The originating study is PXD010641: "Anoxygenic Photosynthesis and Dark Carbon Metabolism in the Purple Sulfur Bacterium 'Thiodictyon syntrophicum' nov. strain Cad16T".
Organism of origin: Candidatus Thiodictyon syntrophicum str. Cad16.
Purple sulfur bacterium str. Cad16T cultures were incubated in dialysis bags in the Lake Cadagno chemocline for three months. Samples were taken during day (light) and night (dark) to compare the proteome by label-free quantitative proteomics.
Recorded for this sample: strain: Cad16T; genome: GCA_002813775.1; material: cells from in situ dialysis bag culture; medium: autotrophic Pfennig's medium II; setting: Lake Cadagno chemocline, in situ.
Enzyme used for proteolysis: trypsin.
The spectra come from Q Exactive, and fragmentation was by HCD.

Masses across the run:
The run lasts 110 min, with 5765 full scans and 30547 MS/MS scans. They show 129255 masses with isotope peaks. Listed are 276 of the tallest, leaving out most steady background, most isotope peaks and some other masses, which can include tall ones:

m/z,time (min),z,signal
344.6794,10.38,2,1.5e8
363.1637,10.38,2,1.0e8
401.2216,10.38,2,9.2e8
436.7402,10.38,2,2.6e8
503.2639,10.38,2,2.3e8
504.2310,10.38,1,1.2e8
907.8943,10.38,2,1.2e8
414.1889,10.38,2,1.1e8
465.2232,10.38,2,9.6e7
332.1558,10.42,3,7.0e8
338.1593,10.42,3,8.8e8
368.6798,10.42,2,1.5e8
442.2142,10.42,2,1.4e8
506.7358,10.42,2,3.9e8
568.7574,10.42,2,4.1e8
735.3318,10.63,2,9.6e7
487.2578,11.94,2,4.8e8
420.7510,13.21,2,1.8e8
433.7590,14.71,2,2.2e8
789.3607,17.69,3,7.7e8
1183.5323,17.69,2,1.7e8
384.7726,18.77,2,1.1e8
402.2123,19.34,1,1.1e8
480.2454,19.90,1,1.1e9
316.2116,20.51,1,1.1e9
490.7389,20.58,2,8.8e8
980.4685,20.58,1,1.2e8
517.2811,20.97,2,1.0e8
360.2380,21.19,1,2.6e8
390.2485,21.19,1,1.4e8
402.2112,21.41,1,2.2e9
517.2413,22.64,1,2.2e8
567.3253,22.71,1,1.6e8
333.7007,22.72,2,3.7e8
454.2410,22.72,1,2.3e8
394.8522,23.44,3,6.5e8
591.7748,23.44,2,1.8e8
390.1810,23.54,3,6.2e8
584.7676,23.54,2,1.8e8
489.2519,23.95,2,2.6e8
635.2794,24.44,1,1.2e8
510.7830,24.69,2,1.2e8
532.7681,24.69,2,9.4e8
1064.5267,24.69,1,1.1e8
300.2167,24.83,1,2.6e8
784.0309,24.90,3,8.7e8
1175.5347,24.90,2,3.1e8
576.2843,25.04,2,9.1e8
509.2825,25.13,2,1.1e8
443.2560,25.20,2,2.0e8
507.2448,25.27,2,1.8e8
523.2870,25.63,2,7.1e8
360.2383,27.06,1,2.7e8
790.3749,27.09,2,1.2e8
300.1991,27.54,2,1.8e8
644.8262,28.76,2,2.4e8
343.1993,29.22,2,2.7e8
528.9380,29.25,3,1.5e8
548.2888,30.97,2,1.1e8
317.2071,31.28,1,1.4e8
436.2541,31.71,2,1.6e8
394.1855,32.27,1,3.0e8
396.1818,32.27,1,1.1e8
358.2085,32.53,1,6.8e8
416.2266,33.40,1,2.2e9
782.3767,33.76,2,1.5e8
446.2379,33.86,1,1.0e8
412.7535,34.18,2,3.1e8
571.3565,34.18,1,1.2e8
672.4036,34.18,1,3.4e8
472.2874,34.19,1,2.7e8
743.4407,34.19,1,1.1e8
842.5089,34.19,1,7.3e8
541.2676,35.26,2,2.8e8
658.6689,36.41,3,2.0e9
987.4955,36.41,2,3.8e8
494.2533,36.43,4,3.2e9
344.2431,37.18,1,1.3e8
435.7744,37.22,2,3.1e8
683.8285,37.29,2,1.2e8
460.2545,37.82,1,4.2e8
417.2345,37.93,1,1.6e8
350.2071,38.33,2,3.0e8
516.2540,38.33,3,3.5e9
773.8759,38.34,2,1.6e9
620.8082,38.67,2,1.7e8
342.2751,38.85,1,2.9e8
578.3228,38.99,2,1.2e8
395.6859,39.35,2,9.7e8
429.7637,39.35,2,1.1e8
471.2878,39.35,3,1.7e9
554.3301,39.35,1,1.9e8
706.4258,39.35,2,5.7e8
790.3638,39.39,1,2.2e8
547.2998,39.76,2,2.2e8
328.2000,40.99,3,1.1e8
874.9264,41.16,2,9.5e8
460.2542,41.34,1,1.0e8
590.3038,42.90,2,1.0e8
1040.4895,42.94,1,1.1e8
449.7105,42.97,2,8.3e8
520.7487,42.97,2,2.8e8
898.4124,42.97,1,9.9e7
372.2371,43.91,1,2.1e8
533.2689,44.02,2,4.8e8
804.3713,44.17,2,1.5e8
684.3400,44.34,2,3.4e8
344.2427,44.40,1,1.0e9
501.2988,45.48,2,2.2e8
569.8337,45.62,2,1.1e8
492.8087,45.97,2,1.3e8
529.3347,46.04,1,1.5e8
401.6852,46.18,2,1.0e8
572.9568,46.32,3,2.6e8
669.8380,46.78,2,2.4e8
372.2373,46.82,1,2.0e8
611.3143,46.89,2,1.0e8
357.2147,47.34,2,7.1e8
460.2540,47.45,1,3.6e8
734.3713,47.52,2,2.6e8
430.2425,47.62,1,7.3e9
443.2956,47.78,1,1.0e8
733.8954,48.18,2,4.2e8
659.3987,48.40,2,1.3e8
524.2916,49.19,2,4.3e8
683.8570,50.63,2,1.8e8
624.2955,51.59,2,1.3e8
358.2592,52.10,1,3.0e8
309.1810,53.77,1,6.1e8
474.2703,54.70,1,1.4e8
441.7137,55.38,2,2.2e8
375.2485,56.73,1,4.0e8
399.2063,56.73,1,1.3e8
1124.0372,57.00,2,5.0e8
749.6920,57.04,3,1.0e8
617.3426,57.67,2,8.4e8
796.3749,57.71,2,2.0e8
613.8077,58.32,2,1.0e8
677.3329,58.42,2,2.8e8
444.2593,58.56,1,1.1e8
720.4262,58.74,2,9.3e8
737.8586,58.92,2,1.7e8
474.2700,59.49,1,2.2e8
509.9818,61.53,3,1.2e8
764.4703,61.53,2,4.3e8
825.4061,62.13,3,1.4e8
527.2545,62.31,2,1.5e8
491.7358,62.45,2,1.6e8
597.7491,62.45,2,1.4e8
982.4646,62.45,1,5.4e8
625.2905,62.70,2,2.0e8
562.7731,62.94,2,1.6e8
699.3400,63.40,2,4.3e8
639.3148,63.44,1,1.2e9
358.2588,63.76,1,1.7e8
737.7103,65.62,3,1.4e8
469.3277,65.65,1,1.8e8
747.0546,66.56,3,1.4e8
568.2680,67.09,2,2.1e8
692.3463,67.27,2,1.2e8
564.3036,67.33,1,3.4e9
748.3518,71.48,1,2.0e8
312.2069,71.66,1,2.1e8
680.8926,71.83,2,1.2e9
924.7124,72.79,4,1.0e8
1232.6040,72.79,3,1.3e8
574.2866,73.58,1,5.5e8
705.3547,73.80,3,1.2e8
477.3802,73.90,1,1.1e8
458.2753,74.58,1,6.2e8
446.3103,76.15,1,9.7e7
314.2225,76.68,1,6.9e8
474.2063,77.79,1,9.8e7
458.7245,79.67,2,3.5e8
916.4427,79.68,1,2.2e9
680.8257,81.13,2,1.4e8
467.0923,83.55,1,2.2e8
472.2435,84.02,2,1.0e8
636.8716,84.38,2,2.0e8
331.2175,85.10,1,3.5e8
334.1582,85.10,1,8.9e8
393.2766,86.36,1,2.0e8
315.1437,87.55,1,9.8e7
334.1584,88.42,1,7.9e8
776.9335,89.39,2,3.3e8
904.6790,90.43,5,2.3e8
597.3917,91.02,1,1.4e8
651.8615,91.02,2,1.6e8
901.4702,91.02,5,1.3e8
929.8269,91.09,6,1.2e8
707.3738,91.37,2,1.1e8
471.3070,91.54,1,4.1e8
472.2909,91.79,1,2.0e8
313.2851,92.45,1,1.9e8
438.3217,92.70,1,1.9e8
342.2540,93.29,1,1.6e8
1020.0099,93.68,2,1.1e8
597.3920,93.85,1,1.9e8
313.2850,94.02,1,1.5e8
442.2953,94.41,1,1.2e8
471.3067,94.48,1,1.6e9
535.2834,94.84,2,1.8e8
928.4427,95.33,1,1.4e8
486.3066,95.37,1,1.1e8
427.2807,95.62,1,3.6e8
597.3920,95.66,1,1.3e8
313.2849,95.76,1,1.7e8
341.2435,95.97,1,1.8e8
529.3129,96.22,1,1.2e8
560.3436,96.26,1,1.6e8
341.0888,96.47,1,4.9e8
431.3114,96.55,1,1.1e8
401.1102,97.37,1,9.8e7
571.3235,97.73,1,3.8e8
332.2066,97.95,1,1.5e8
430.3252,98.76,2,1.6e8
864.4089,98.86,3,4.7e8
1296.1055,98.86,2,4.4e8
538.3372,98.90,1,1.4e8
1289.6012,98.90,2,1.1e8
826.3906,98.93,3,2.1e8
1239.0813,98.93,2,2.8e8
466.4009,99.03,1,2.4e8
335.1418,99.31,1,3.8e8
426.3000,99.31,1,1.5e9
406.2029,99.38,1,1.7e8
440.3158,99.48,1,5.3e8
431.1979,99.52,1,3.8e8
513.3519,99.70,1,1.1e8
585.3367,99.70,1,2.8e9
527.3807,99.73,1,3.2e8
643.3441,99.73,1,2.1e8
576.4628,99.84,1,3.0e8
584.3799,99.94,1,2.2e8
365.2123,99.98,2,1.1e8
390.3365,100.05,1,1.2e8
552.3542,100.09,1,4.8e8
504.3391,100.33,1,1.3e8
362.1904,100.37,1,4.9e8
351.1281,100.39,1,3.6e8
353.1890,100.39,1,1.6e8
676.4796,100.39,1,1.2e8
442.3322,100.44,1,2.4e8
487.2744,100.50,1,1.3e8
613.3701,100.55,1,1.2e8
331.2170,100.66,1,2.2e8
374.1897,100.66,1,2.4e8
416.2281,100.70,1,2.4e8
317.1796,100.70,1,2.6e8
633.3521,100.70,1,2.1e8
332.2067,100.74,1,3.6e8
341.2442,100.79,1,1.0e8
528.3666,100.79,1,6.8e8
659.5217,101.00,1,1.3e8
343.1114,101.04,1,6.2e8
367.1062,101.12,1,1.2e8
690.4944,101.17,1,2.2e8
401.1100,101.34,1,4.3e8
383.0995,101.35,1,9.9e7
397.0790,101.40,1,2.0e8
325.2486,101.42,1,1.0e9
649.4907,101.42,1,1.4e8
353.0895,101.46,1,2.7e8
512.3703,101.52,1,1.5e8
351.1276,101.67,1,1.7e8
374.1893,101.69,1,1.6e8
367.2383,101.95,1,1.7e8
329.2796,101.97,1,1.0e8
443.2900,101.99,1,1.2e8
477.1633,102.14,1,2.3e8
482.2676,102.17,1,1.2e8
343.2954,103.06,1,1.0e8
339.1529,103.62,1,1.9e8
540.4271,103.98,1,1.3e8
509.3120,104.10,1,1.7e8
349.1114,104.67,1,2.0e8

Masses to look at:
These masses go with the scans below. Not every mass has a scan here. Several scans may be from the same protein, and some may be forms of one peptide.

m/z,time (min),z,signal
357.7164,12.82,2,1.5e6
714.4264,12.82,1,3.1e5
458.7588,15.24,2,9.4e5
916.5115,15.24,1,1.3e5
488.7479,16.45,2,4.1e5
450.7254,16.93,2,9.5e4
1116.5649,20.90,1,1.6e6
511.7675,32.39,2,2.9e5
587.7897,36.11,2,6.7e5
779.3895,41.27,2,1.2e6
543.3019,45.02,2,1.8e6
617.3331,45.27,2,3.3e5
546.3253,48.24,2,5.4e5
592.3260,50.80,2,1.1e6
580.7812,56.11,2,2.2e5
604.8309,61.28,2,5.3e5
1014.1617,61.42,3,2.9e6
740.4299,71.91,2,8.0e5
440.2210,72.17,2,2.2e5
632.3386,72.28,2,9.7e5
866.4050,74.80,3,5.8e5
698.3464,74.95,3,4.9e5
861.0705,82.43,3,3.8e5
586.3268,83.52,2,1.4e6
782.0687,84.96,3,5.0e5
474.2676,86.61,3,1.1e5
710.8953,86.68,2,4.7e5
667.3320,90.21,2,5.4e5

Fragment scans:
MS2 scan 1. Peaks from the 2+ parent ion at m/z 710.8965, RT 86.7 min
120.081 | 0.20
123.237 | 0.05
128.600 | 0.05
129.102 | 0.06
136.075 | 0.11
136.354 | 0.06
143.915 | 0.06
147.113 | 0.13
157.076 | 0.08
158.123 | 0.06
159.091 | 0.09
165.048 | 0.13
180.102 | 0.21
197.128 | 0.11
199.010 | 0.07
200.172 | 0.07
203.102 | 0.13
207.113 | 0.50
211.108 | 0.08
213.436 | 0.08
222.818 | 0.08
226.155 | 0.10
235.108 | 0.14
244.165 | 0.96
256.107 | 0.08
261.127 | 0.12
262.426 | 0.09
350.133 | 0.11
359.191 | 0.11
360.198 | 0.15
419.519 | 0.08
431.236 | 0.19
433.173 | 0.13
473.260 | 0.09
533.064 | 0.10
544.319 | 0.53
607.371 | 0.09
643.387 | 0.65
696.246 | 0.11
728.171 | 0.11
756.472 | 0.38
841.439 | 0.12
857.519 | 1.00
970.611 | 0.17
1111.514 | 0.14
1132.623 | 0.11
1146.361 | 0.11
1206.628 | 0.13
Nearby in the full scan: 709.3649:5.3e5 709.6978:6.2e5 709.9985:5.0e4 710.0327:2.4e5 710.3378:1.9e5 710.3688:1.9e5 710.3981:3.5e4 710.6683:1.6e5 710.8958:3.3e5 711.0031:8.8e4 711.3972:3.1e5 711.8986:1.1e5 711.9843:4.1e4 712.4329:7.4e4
Best match: SFDTLTLVLAANR (99%)
From: Glucose-1-phosphate adenylyltransferase (glgC, A0A2K8UDM4, Candidatus Thiodictyon)
What each peak is: 857.519 [y8], 643.387 [y6], 544.319 [y5], 207.113 [a2], 756.472 [y7], 120.081 [imm F], 431.236 [y4], 970.611 [y9], 360.198 [y3], 235.108 [b2], 433.173 [b4-H2O], 350.133 [b3], 1132.623 [b11]

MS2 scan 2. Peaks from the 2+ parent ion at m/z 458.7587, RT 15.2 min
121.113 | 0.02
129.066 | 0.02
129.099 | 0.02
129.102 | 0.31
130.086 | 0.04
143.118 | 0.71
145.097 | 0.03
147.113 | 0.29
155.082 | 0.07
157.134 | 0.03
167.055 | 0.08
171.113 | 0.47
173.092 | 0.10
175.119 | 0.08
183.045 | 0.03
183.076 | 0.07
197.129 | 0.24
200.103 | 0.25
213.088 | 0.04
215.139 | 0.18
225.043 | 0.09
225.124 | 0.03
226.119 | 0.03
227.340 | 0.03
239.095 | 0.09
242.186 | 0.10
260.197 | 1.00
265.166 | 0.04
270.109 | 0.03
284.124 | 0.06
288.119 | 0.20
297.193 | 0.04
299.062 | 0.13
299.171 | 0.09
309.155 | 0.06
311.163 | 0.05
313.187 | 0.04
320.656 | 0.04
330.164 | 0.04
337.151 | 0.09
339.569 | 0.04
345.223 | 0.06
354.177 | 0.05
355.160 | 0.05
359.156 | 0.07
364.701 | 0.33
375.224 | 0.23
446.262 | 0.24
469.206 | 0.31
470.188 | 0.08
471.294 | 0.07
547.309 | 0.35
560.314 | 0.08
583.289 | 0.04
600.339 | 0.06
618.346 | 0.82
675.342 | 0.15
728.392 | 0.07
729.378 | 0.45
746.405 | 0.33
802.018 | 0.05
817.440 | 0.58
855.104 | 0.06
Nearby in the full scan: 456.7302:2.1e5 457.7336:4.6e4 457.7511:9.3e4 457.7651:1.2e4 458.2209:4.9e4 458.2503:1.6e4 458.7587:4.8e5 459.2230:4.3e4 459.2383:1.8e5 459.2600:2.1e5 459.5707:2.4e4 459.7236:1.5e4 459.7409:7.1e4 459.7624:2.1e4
Best match: VAQATADLK (99%)
From: Efflux transporter periplasmic adaptor subunit (THSYN_02235, A0A2K8U2T6, Candidatus Thiodictyon)
What each peak is: 260.197 [y2], 618.346 [y6], 143.118 [a2], 817.440 [y8], 171.113 [b2], 729.378 [y7-NH3], 547.309 [y5], 364.701 [y7-H2O^2+], 746.405 [y7], 129.102 [y1-H2O], 147.113 [y1], 200.103 [internal AQ], 446.262 [y4], 375.224 [y3], 288.119 [internal TAD], 242.186 [y2-H2O], 173.092 [internal AT], 299.171 [b3], 359.156 [internal ATAD], 155.082 [internal AT-H2O], 728.392 [y7-H2O], 600.339 [y6-H2O], 130.086 [y1-NH3], 270.109 [internal TAD-H2O], 145.097 [internal AT-CO]

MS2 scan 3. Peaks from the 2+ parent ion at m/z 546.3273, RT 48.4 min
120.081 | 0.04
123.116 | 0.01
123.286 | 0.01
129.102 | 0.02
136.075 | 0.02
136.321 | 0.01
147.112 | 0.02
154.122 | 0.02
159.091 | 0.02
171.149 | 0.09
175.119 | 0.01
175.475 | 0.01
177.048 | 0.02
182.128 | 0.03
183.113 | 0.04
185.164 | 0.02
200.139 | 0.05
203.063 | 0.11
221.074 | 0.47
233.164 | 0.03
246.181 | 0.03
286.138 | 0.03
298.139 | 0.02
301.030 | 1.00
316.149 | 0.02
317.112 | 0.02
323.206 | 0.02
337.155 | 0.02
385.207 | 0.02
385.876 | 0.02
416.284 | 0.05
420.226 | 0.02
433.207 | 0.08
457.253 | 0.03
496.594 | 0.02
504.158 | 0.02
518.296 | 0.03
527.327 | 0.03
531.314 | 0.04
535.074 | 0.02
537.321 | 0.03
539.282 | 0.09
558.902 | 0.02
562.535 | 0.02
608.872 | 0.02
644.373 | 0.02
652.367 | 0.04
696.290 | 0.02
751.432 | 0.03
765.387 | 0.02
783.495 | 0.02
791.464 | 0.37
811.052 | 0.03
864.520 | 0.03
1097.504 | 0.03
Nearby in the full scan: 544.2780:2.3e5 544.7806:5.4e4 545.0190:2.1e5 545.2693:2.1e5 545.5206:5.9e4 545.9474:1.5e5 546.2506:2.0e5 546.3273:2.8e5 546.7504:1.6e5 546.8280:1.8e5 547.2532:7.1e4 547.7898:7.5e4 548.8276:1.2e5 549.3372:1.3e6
Best match: QVLVLTQYK (90%)
From: Glucose-1-phosphate adenylyltransferase (glgC, A0A2K8UDM4, Candidatus Thiodictyon)
What each peak is: 539.282 [y4], 200.139 [a2], 652.367 [y5], 864.520 [y7], 537.321 [parent-H2O^2+], 751.432 [y6], 420.226 [y3-H2O], 147.112 [y1], 129.102 [y1-H2O], 136.075 [imm Y], 323.206 [b3-H2O]

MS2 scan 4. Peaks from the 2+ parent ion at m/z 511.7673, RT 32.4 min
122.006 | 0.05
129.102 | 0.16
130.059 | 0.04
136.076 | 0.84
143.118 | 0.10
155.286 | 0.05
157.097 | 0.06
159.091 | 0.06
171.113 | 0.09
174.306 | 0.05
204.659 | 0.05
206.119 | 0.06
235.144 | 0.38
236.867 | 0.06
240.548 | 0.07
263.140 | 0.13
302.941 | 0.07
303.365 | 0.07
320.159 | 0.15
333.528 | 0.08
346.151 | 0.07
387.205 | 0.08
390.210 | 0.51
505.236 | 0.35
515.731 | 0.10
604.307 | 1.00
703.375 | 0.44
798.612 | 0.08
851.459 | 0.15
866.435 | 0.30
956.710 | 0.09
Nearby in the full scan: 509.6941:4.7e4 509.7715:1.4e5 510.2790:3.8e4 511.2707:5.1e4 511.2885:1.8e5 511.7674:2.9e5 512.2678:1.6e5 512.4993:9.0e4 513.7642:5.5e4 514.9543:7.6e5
Best match: GVYVVDASGR (99%)
From: Efflux transporter periplasmic adaptor subunit (THSYN_02235, A0A2K8U2T6, Candidatus Thiodictyon)
What each peak is: 604.307 [y6], 136.076 [imm Y], 390.210 [y4], 703.375 [y7], 235.144 [internal VY-CO], 505.236 [y5], 866.435 [y8], 129.102 [a2], 320.159 [b3], 263.140 [internal VY], 157.097 [b2]

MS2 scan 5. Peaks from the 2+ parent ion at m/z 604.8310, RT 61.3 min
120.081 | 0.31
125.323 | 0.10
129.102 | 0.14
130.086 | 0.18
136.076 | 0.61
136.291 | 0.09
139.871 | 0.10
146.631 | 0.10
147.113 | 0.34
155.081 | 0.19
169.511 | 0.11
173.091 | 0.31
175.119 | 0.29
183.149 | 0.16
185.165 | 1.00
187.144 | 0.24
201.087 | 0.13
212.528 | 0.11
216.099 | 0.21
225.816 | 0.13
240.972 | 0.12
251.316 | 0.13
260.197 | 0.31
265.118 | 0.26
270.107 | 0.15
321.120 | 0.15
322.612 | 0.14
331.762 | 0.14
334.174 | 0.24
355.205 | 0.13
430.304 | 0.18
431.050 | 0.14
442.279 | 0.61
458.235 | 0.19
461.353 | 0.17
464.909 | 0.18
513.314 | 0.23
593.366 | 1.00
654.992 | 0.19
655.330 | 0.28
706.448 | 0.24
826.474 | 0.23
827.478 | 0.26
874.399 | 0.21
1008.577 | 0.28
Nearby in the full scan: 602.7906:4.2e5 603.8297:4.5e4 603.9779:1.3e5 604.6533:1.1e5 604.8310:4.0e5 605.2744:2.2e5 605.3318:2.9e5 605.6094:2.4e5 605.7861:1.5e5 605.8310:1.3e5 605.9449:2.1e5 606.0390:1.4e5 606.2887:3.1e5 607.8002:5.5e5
Best match: EASSQLYGLLK (99%)
From: GTP cyclohydrolase FolE2 (folE2, A0A2K8UFW5, Candidatus Thiodictyon)
What each peak is: 593.366 [y5], 136.076 [imm Y], 147.113 [y1], 173.091 [a2], 260.197 [y2], 1008.577 [y9], 334.174 [internal LYG], 706.448 [y6], 430.304 [y4], 130.086 [y1-NH3], 270.107 [b3-H2O], 129.102 [y1-H2O], 201.087 [b2]

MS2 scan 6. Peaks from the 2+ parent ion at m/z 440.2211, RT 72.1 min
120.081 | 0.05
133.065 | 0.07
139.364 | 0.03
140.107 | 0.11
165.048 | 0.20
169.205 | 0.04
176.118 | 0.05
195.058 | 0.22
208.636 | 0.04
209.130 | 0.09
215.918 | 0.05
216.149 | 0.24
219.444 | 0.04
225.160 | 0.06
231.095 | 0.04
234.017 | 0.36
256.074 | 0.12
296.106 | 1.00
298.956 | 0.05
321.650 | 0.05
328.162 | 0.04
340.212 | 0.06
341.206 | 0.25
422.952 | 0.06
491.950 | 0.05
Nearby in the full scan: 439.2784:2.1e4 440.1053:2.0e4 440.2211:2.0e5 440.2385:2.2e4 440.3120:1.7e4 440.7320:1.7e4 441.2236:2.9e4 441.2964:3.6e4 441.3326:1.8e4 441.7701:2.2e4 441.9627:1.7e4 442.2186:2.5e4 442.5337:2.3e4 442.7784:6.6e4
Best match: no reliable match

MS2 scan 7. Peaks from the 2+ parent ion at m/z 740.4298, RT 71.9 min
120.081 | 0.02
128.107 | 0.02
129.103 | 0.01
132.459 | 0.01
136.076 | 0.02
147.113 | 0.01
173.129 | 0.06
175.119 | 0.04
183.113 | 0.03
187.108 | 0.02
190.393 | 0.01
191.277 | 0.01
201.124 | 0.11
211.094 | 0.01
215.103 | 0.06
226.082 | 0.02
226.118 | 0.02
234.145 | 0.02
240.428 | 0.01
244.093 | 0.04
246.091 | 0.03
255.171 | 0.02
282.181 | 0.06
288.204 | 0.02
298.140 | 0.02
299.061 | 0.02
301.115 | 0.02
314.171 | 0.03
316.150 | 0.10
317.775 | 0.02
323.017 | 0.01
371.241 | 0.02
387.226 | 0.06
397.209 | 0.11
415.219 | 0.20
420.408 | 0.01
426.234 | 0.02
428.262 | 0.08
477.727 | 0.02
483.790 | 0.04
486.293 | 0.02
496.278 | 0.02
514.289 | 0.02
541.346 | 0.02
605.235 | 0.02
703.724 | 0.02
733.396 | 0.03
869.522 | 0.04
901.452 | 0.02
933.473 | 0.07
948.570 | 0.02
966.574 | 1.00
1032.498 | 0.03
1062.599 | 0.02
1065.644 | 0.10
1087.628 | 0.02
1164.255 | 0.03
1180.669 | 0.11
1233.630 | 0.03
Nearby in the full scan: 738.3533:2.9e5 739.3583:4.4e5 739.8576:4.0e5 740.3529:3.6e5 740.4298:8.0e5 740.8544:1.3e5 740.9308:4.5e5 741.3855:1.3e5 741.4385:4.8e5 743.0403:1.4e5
Best match: VTVDVPQSLIGPVR (99%)
From: Efflux transporter periplasmic adaptor subunit (THSYN_02235, A0A2K8U2T6, Candidatus Thiodictyon)
What each peak is: 966.574 [y9], 415.219 [b4], 201.124 [b2], 397.209 [b4-H2O], 1180.669 [y11], 316.150 [internal TVD], 1065.644 [y10], 428.262 [y4], 215.103 [internal VD], 282.181 [b3-H2O], 173.129 [a2], 387.226 [a4], 869.522 [y8], 483.790 [y9^2+], 175.119 [y1], 183.113 [b2-H2O], 314.171 [internal VDV], 226.118 [internal PQ], 371.241 [y3], 187.108 [internal VD-CO], 486.293 [a5], 298.140 [internal TVD-H2O], 426.234 [internal PQSL], 496.278 [b5-H2O], 948.570 [y9-H2O], 541.346 [y5], 514.289 [b5]

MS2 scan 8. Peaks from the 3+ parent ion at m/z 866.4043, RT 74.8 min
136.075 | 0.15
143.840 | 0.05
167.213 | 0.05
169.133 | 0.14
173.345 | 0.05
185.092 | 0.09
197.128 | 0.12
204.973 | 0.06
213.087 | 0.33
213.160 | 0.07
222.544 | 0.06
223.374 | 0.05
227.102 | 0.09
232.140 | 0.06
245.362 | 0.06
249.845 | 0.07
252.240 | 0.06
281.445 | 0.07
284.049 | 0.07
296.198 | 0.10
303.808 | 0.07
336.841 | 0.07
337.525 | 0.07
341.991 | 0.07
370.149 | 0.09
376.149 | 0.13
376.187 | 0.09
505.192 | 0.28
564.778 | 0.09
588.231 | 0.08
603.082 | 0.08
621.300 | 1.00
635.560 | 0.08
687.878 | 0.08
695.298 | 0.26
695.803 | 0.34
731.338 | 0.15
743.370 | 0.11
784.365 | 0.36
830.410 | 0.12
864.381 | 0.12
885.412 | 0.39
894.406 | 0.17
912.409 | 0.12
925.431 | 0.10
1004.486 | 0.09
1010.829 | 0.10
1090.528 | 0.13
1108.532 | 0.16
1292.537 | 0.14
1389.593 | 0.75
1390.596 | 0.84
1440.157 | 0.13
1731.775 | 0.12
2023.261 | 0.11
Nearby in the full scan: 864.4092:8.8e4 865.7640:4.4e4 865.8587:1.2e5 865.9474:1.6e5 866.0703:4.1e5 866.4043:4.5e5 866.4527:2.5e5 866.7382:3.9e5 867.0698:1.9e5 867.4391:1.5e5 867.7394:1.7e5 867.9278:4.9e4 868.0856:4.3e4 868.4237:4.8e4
Best match: GTAATM[Oxidation]TVYPVVPDYETYPEYGR as its M+1 isotope (90%)
From: Sulfide:quinone reductase (THSYN_32215, A0A2K8UJ33, Candidatus Thiodictyon)
What each peak is: 621.300 [y5], 1390.596 [y11 isotope], 1389.593 [y11], 885.412 [y7], 784.365 [y6], 695.803 [y11^2+ isotope], 213.087 [internal PD], 505.192 [internal PDYE], 695.298 [y11^2+], 894.406 [b9-H2O], 1108.532 [b11], 136.075 [imm Y], 731.338 [b8-H2O], 169.133 [internal PV-CO], 1292.537 [y10], 376.149 [internal PDY], 1090.528 [b11-H2O], 912.409 [b9], 197.128 [internal PV], 296.198 [internal PVV], 227.102 [internal PE], 185.092 [internal PD-CO], 232.140 [y2]

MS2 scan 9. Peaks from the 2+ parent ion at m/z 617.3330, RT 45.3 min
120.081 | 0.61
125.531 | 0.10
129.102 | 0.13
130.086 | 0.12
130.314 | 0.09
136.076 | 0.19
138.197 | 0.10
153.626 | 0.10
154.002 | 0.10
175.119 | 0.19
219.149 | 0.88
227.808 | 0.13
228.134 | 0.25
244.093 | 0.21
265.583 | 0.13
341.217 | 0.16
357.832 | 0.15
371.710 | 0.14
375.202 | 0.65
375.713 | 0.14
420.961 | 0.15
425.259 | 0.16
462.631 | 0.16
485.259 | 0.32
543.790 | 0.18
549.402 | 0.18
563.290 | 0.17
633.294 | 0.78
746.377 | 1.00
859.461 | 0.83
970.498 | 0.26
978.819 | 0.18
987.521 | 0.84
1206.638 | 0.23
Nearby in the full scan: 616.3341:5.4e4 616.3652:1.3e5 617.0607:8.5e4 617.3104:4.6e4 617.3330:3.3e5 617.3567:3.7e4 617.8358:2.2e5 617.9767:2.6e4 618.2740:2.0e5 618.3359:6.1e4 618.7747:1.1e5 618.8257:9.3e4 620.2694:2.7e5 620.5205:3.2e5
Best match: FVQILNSQER (99%)
From: GTP cyclohydrolase FolE2 (folE2, A0A2K8UFW5, Candidatus Thiodictyon)
What each peak is: 746.377 [y6], 219.149 [a2], 987.521 [y8], 859.461 [y7], 633.294 [y5], 375.202 [b3], 120.081 [imm F], 485.259 [y8-H2O^2+], 970.498 [y8-NH3], 228.134 [internal VQ], 175.119 [y1], 341.217 [internal VQI]

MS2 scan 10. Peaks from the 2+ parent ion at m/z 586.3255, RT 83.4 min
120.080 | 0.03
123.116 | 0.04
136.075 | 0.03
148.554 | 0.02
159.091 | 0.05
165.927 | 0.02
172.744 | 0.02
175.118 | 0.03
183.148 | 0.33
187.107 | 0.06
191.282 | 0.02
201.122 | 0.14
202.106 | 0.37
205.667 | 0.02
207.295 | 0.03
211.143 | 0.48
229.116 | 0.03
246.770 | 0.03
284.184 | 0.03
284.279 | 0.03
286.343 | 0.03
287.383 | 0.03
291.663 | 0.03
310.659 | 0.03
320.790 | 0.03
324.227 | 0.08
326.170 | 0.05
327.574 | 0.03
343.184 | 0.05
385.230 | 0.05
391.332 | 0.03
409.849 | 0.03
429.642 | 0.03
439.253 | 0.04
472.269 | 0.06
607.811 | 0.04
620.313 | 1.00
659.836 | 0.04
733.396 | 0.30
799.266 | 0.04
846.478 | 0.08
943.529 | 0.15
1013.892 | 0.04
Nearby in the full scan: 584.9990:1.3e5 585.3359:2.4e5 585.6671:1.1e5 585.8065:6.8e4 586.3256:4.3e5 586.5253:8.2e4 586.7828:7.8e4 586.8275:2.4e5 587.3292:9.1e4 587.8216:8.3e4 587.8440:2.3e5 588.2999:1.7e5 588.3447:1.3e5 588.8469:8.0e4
Best match: DLPLLPSNFR (99%)
From: Carbamoyl phosphate synthase small chain (carA, A0A2K8UCT7, Candidatus Thiodictyon)
What each peak is: 620.313 [y5], 211.143 [internal LP], 183.148 [internal LP-CO], 733.396 [y6], 943.529 [y8], 201.122 [a2], 324.227 [internal LPL], 846.478 [y7], 472.269 [y8^2+], 326.170 [b3], 439.253 [b4], 310.659 [y5^2+], 120.080 [imm F], 175.118 [y1], 229.116 [b2]

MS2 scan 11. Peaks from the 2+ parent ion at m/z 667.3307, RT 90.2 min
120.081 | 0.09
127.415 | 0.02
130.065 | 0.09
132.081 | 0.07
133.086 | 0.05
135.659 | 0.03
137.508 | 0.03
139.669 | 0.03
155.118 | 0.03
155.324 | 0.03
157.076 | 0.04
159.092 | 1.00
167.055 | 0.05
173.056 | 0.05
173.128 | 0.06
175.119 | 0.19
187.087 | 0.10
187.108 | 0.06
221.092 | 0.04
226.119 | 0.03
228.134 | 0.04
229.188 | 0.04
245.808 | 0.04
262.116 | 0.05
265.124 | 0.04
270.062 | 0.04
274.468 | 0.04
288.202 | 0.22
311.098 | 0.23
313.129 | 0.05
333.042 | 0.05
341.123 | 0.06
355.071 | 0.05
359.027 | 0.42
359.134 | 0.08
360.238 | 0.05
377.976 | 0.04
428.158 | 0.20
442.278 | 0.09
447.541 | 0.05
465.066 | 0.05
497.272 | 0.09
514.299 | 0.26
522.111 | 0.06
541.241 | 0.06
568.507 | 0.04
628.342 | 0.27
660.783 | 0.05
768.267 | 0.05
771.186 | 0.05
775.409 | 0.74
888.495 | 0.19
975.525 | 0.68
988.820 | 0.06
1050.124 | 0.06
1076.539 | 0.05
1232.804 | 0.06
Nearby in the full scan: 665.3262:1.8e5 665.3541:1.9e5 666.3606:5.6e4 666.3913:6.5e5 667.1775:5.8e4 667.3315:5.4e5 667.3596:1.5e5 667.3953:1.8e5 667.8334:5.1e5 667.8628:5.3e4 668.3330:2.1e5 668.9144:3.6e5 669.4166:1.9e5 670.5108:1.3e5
Best match: DGWSIFNPELR (99%)
From: Glucose-1-phosphate adenylyltransferase (glgC, A0A2K8UDM4, Candidatus Thiodictyon)
What each peak is: 159.092 [imm W], 775.409 [y6], 975.525 [y8], 628.342 [y5], 514.299 [y4], 288.202 [y2], 428.158 [b4-H2O], 175.119 [y1], 888.495 [y7], 120.081 [imm F], 497.272 [y4-NH3], 359.134 [b3], 341.123 [b3-H2O], 541.241 [b5-H2O], 262.116 [internal FN], 173.056 [b2]

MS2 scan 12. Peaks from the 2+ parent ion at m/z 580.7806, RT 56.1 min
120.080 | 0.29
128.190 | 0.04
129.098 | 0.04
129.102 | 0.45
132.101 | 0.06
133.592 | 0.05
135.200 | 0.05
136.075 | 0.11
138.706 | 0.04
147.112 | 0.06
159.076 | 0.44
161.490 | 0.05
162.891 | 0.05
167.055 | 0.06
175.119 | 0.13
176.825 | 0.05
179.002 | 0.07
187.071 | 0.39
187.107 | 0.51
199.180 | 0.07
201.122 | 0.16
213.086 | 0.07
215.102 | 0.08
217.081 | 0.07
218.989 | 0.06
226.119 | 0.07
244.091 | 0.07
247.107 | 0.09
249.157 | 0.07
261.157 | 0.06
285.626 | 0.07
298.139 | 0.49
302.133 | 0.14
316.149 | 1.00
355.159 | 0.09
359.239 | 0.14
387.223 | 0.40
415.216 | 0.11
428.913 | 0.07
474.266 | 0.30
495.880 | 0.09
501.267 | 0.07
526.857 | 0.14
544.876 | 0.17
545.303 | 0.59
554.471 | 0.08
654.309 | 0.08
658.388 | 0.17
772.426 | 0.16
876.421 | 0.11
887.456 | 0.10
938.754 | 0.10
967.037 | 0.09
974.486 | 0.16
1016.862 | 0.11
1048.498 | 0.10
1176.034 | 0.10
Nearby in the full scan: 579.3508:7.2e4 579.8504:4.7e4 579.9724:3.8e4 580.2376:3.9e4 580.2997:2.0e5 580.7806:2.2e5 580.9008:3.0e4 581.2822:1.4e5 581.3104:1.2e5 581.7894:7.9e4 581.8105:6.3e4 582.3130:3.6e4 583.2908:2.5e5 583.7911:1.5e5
Best match: DASDNLADALR (99%)
From: AI-2E family transporter (THSYN_04105, A0A2K8U3V5, Candidatus Thiodictyon)
What each peak is: 545.303 [y5], 159.076 [a2], 187.071 [b2], 474.266 [y4], 658.388 [y6], 974.486 [y9], 772.426 [y7], 359.239 [y3], 175.119 [y1], 887.456 [y8]

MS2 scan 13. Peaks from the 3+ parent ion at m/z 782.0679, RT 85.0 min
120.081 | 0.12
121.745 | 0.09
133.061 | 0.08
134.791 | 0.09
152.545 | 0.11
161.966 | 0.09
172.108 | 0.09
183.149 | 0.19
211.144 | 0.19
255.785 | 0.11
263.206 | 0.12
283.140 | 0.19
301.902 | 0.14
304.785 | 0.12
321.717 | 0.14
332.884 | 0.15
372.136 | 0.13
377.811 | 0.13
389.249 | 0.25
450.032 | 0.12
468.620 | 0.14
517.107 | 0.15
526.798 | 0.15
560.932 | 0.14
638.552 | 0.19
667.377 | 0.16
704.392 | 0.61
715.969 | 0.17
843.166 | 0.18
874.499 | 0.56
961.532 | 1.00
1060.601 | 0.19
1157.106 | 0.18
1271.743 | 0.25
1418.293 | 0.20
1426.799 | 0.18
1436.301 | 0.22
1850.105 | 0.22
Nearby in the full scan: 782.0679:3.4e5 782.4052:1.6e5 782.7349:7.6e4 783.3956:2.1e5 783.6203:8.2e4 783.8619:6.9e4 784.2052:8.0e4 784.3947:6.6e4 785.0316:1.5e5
Best match: VSEGEMASPGQPLVSGISLDTLR as its M+1 isotope (60%); or another sequence or form (40%)
From: Efflux transporter periplasmic adaptor subunit (THSYN_02235, A0A2K8U2T6, Candidatus Thiodictyon), if the peptide is right
What each peak is: 961.532 [y9], 704.392 [y6], 874.499 [y8], 389.249 [y3], 283.140 [internal PGQ], 1060.601 [y10]

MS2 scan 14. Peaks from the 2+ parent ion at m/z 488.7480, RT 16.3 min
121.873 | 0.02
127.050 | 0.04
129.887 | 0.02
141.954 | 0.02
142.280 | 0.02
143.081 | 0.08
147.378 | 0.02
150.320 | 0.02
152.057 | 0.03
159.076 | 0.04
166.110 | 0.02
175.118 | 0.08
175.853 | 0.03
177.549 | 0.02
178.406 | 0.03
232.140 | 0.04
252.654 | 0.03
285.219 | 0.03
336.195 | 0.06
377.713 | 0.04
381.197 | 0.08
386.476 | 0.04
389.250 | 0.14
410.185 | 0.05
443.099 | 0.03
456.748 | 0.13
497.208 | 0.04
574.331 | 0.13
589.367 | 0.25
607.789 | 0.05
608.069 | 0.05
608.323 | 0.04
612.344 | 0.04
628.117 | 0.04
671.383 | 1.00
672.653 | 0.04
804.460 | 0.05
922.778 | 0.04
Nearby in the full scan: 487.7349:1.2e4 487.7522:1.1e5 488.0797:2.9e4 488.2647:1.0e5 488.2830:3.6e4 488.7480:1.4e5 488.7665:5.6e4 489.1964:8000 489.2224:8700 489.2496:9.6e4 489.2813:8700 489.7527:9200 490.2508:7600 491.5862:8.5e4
Best match: TGM[Oxidation]PSAAIGR (99%)
From: Sulfide:quinone reductase (THSYN_32215, A0A2K8UJ33, Candidatus Thiodictyon)
What each peak is: 671.383 [y7], 456.748 [parent-CH4SO^2+], 574.331 [y6], 143.081 [internal AA], 175.118 [y1], 336.195 [y7^2+], 232.140 [y2], 159.076 [b2]

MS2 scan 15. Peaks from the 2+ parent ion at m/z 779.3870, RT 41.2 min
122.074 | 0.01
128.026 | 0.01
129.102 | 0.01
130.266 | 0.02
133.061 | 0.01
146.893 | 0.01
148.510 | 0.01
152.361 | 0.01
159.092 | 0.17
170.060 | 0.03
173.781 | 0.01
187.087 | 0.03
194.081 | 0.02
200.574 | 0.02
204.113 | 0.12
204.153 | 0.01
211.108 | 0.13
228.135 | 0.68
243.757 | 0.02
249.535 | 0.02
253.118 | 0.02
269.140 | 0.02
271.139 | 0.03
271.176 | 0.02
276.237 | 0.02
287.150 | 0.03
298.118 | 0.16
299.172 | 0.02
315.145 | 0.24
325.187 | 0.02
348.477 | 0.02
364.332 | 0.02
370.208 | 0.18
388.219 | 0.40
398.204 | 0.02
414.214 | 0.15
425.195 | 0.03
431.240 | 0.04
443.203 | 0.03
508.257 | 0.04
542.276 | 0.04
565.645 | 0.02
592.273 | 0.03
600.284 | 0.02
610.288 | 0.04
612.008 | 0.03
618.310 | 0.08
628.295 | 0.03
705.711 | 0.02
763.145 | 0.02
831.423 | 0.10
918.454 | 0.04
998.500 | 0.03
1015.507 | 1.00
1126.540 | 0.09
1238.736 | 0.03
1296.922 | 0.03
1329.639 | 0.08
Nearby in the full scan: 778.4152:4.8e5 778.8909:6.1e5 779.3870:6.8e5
Best match: unidentified

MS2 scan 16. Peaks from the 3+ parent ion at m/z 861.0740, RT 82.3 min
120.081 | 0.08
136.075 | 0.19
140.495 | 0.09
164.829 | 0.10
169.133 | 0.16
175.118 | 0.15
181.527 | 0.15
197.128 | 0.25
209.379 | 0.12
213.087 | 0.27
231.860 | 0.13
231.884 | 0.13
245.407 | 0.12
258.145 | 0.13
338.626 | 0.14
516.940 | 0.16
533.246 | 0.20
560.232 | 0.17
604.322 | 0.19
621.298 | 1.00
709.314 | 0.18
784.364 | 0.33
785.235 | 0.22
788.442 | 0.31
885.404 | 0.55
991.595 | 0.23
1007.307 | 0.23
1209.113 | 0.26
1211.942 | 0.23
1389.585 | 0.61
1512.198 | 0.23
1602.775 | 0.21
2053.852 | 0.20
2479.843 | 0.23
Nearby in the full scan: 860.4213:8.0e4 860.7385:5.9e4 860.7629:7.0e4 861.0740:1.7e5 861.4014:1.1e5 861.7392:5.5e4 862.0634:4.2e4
Best match: GTAATMTVYPVVPDYETYPEYGR as its M+1 isotope (90%)
From: Sulfide:quinone reductase (THSYN_32215, A0A2K8UJ33, Candidatus Thiodictyon)
What each peak is: 621.298 [y5], 1389.585 [y11], 885.404 [y7], 784.364 [y6], 533.246 [b6], 136.075 [imm Y], 175.118 [y1]

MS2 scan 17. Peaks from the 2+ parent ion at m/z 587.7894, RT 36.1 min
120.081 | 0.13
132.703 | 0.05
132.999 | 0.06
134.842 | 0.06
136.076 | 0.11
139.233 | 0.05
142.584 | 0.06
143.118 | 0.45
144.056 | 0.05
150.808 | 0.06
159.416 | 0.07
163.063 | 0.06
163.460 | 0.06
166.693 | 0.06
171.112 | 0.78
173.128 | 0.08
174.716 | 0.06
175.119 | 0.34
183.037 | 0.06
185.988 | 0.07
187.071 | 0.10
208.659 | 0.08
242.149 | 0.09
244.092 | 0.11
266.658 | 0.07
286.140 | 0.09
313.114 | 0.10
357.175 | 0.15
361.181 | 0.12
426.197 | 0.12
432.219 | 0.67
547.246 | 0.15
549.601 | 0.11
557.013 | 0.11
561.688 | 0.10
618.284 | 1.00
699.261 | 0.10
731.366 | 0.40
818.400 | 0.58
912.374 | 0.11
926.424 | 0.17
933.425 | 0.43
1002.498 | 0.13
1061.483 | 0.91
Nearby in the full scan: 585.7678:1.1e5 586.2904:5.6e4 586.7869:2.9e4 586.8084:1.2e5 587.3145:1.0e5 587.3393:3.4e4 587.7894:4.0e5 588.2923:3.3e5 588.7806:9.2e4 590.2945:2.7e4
Best match: IGADSIADAGER (99%)
From: VWFA domain-containing protein (THSYN_15605, A0A2K8U9J0, Candidatus Thiodictyon)
What each peak is: 618.284 [y6], 1061.483 [y11], 171.112 [b2], 432.219 [y4], 818.400 [y8], 143.118 [a2], 933.425 [y9], 731.366 [y7], 175.119 [y1], 357.175 [b4], 547.246 [y5], 361.181 [y3], 426.197 [b5-H2O], 244.092 [internal GAD], 187.071 [internal AD], 242.149 [b3]

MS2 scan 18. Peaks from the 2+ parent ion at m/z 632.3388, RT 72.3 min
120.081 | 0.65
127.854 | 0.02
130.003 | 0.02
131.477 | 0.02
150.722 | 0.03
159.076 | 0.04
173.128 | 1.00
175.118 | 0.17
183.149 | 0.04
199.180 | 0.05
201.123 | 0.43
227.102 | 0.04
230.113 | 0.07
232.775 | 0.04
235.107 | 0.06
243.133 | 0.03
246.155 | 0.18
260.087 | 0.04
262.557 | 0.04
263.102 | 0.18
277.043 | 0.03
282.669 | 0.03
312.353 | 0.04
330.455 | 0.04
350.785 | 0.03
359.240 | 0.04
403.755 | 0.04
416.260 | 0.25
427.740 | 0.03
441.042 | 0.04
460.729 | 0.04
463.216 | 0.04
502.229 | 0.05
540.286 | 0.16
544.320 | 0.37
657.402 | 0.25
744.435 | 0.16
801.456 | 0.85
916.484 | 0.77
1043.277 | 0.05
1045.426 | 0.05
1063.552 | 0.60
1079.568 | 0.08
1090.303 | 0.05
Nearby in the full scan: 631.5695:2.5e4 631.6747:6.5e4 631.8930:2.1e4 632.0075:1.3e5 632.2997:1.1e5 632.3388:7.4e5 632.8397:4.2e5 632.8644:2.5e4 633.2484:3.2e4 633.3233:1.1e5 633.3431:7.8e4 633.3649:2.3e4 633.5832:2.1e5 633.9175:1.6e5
Best match: SLFDGSLQGIAR (99%)
From: Carbamoyl phosphate synthase small chain (carA, A0A2K8UCT7, Candidatus Thiodictyon)
What each peak is: 173.128 [a2], 801.456 [y8], 916.484 [y9], 120.081 [imm F], 1063.552 [y10], 201.123 [b2], 544.320 [y5], 416.260 [y4], 657.402 [y6], 246.155 [y2], 263.102 [internal FD], 175.118 [y1], 744.435 [y7], 235.107 [internal FD-CO], 502.229 [b5-H2O], 463.216 [b4], 260.087 [internal DGS], 359.240 [y3]

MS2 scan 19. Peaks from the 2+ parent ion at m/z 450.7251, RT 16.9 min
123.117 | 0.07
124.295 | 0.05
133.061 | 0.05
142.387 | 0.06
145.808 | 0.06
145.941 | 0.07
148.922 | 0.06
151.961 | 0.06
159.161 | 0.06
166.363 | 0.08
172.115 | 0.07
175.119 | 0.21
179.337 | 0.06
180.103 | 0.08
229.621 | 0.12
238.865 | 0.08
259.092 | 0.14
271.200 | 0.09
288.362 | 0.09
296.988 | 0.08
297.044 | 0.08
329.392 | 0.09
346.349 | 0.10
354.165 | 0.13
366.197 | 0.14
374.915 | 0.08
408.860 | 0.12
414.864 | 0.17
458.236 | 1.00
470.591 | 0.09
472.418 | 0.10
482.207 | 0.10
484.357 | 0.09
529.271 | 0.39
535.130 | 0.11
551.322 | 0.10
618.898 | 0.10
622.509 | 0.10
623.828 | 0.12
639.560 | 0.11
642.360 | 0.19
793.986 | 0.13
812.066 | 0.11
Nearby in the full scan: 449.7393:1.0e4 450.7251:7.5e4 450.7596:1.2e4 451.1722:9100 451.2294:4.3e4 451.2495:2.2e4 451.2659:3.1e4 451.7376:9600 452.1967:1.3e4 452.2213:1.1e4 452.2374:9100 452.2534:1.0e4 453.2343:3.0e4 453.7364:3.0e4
Best match: EELEQPR (30%); or another sequence or form (70%)
From: Uncharacterized protein (THSYN_15860, A0A2K8U9R9, Candidatus Thiodictyon), if the peptide is right
What each peak is: 529.271 [y4], 175.119 [y1], 642.360 [y5], 259.092 [b2], 354.165 [b3-H2O]

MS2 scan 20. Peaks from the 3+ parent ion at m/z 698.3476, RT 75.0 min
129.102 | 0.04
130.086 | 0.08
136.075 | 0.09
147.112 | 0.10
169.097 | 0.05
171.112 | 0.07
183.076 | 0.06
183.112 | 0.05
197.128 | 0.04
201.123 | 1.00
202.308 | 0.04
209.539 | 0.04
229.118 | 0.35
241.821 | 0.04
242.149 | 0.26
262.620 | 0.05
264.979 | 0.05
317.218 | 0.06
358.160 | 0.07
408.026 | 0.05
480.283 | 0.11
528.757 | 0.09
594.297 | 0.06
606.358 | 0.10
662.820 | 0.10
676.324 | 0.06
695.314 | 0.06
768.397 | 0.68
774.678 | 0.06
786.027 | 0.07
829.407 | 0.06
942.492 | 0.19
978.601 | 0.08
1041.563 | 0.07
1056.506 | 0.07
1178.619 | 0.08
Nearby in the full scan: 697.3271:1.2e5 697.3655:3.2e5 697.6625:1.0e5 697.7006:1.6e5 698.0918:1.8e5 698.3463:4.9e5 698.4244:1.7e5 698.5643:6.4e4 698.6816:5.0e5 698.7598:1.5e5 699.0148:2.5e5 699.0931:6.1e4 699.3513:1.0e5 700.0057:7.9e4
Best match: DLEAEPPYHVIAYDYGIK (99%)
From: Carbamoyl phosphate synthase small chain (carA, A0A2K8UCT7, Candidatus Thiodictyon)
What each peak is: 201.123 [a2], 768.397 [y13^2+], 229.118 [b2], 942.492 [y8], 480.283 [y4], 147.112 [y1], 136.075 [imm Y], 1178.619 [y10], 130.086 [y1-NH3], 1041.563 [y9], 358.160 [b3], 171.112 [internal GI], 829.407 [y7], 317.218 [y3], 129.102 [y1-H2O]

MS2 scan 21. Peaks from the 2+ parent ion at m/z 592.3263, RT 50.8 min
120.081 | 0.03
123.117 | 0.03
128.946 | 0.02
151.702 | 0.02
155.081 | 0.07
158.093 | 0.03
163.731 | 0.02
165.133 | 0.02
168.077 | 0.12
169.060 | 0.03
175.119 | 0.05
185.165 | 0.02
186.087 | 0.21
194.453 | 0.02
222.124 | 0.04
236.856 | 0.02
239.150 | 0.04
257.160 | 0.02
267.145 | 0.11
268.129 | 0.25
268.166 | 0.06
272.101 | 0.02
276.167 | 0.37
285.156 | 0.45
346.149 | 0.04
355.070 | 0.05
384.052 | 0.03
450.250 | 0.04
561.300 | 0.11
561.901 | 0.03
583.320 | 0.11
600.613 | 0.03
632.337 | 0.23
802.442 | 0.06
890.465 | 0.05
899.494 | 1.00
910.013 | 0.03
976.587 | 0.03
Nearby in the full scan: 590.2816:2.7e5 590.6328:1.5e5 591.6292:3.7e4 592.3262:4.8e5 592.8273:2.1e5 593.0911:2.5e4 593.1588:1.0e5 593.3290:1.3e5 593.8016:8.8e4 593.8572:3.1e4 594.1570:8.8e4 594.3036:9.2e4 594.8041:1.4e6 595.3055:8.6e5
Best match: QGVPGIAGIDTR (99%)
From: Carbamoyl phosphate synthase small chain (carA, A0A2K8UCT7, Candidatus Thiodictyon)
What each peak is: 899.494 [y9], 285.156 [b3], 276.167 [y2], 268.129 [b3-NH3], 632.337 [y6], 186.087 [b2], 168.077 [b2-H2O], 561.300 [y5], 267.145 [b3-H2O], 583.320 [parent-H2O^2+], 155.081 [internal PG], 802.442 [y8], 268.166 [internal PGI], 890.465 [b10-H2O], 175.119 [y1], 450.250 [y9^2+], 169.060 [b2-NH3], 158.093 [a2], 257.160 [a3]

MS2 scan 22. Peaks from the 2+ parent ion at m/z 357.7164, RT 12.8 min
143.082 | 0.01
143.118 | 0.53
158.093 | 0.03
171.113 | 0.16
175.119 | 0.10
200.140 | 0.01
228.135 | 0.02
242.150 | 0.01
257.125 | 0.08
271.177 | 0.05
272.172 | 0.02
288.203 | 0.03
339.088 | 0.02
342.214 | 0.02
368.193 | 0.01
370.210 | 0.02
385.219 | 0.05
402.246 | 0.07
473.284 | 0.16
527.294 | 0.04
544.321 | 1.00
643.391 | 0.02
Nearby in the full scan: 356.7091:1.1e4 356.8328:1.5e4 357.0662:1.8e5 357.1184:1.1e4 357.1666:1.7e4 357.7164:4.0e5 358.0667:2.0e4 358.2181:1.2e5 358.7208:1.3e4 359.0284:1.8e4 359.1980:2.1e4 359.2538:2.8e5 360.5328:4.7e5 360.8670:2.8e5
Best match: AVAANIR (99%)
From: Sulfide:quinone reductase (THSYN_32215, A0A2K8UJ33, Candidatus Thiodictyon)
What each peak is: 544.321 [y5], 143.118 [a2], 171.113 [b2], 473.284 [y4], 175.119 [y1], 257.125 [internal AAN], 402.246 [y3], 385.219 [y3-NH3], 271.177 [y2-NH3], 527.294 [y5-NH3], 288.203 [y2], 158.093 [y1-NH3], 643.391 [y6], 228.135 [internal NI], 370.210 [internal AANI], 200.140 [internal NI-CO], 143.082 [internal AA], 242.150 [b3]

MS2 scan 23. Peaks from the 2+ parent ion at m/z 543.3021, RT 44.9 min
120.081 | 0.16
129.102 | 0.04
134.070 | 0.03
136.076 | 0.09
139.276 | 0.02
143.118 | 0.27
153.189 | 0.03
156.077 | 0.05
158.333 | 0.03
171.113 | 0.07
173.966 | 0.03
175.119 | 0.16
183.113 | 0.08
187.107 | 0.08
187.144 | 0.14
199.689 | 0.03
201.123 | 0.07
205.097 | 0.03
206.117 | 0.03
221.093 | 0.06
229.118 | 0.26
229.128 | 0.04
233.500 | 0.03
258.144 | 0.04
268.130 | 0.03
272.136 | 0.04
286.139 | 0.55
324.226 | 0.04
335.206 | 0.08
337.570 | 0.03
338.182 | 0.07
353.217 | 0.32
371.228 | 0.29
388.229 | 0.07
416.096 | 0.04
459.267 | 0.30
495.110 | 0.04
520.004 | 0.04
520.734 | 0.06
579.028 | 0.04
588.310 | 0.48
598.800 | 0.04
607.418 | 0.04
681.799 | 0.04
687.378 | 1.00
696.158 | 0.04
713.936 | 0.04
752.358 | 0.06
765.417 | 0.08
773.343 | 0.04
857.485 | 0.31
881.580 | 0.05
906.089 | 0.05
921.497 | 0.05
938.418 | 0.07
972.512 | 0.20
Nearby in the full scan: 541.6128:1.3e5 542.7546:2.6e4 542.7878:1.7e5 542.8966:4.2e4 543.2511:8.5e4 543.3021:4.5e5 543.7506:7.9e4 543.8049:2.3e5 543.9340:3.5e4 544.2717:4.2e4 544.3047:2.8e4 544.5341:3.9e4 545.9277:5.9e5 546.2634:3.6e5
Best match: LDGIVEAVNR (99%)
From: Efflux transporter periplasmic adaptor subunit (THSYN_02235, A0A2K8U2T6, Candidatus Thiodictyon)
What each peak is: 687.378 [y6], 286.139 [b3], 588.310 [y5], 857.485 [y8], 459.267 [y4], 143.118 [internal GI-CO], 229.118 [b2], 972.512 [y9], 175.119 [y1], 201.123 [a2], 171.113 [internal GI], 388.229 [y3], 272.136 [y2-NH3], 258.144 [a3], 268.130 [b3-H2O]

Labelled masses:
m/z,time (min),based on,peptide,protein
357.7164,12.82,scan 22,AVAANIR,Sulfide:quinone reductase (A0A2K8UJ33)
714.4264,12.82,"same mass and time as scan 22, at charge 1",AVAANIR,Sulfide:quinone reductase (A0A2K8UJ33)
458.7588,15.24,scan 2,VAQATADLK,Efflux transporter periplasmic adaptor subunit (A0A2K8U2T6)
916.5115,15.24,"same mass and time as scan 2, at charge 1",VAQATADLK,Efflux transporter periplasmic adaptor subunit (A0A2K8U2T6)
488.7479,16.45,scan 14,TGM[Oxidation]PSAAIGR,Sulfide:quinone reductase (A0A2K8UJ33)
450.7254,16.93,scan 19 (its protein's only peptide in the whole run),EELEQPR (only a guess),"Uncharacterized protein (A0A2K8U9R9), if the peptide is right (rests on one peptide)"
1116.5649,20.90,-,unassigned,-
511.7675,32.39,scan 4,GVYVVDASGR,Efflux transporter periplasmic adaptor subunit (A0A2K8U2T6)
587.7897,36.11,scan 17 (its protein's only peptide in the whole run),IGADSIADAGER,VWFA domain-containing protein (A0A2K8U9J0) (rests on one peptide)
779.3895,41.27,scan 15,unassigned,-
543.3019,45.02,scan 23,LDGIVEAVNR,Efflux transporter periplasmic adaptor subunit (A0A2K8U2T6)
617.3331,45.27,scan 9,FVQILNSQER,folE2
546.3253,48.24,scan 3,QVLVLTQYK,glgC
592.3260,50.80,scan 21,QGVPGIAGIDTR,carA
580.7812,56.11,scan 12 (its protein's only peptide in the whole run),DASDNLADALR,AI-2E family transporter (A0A2K8U3V5) (rests on one peptide)
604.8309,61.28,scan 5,EASSQLYGLLK,folE2
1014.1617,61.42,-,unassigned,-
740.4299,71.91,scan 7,VTVDVPQSLIGPVR,Efflux transporter periplasmic adaptor subunit (A0A2K8U2T6)
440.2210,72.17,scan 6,unassigned,-
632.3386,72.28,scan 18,SLFDGSLQGIAR,carA
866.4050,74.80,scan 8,GTAATM[Oxidation]TVYPVVPDYETYPEYGR as its M+1 isotope,Sulfide:quinone reductase (A0A2K8UJ33)
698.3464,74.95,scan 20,DLEAEPPYHVIAYDYGIK,carA
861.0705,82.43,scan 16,GTAATMTVYPVVPDYETYPEYGR as its M+1 isotope,Sulfide:quinone reductase (A0A2K8UJ33)
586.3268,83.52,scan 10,DLPLLPSNFR,carA
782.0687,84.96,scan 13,VSEGEMASPGQPLVSGISLDTLR as its M+1 isotope (uncertain),"Efflux transporter periplasmic adaptor subunit (A0A2K8U2T6), if the peptide is right"
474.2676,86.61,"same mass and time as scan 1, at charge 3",SFDTLTLVLAANR,glgC
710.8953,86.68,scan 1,SFDTLTLVLAANR,glgC
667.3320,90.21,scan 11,DGWSIFNPELR,glgC

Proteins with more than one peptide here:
- Scans 1, 3 and 11: 3 peptides of Glucose-1-phosphate adenylyltransferase (glgC, A0A2K8UDM4, Candidatus Thiodictyon). These scans cover residues 2-14, 53-61 and 71-81 of its 404 residues.
- Scans 2, 4, 7 and 23: 4 peptides of Efflux transporter periplasmic adaptor subunit (THSYN_02235, A0A2K8U2T6, Candidatus Thiodictyon). These scans cover residues 61-70, 110-118, 217-230 and 313-322 of its 376 residues. Scan 13 may belong here too.
- Scans 5 and 9: 2 peptides of GTP cyclohydrolase FolE2 (folE2, A0A2K8UFW5, Candidatus Thiodictyon). These scans cover residues 79-88 and 203-213 of its 285 residues.
- Scans 8, 14, 16 and 22: 3 peptides of Sulfide:quinone reductase (THSYN_32215, A0A2K8UJ33, Candidatus Thiodictyon). These scans cover residues 375-391 and 425-447 of its 486 residues.
- Scans 10, 18, 20 and 21: 4 peptides of Carbamoyl phosphate synthase small chain (carA, A0A2K8UCT7, Candidatus Thiodictyon). These scans cover residues 84-93, 105-116, 183-200 and 329-340 of its 377 residues.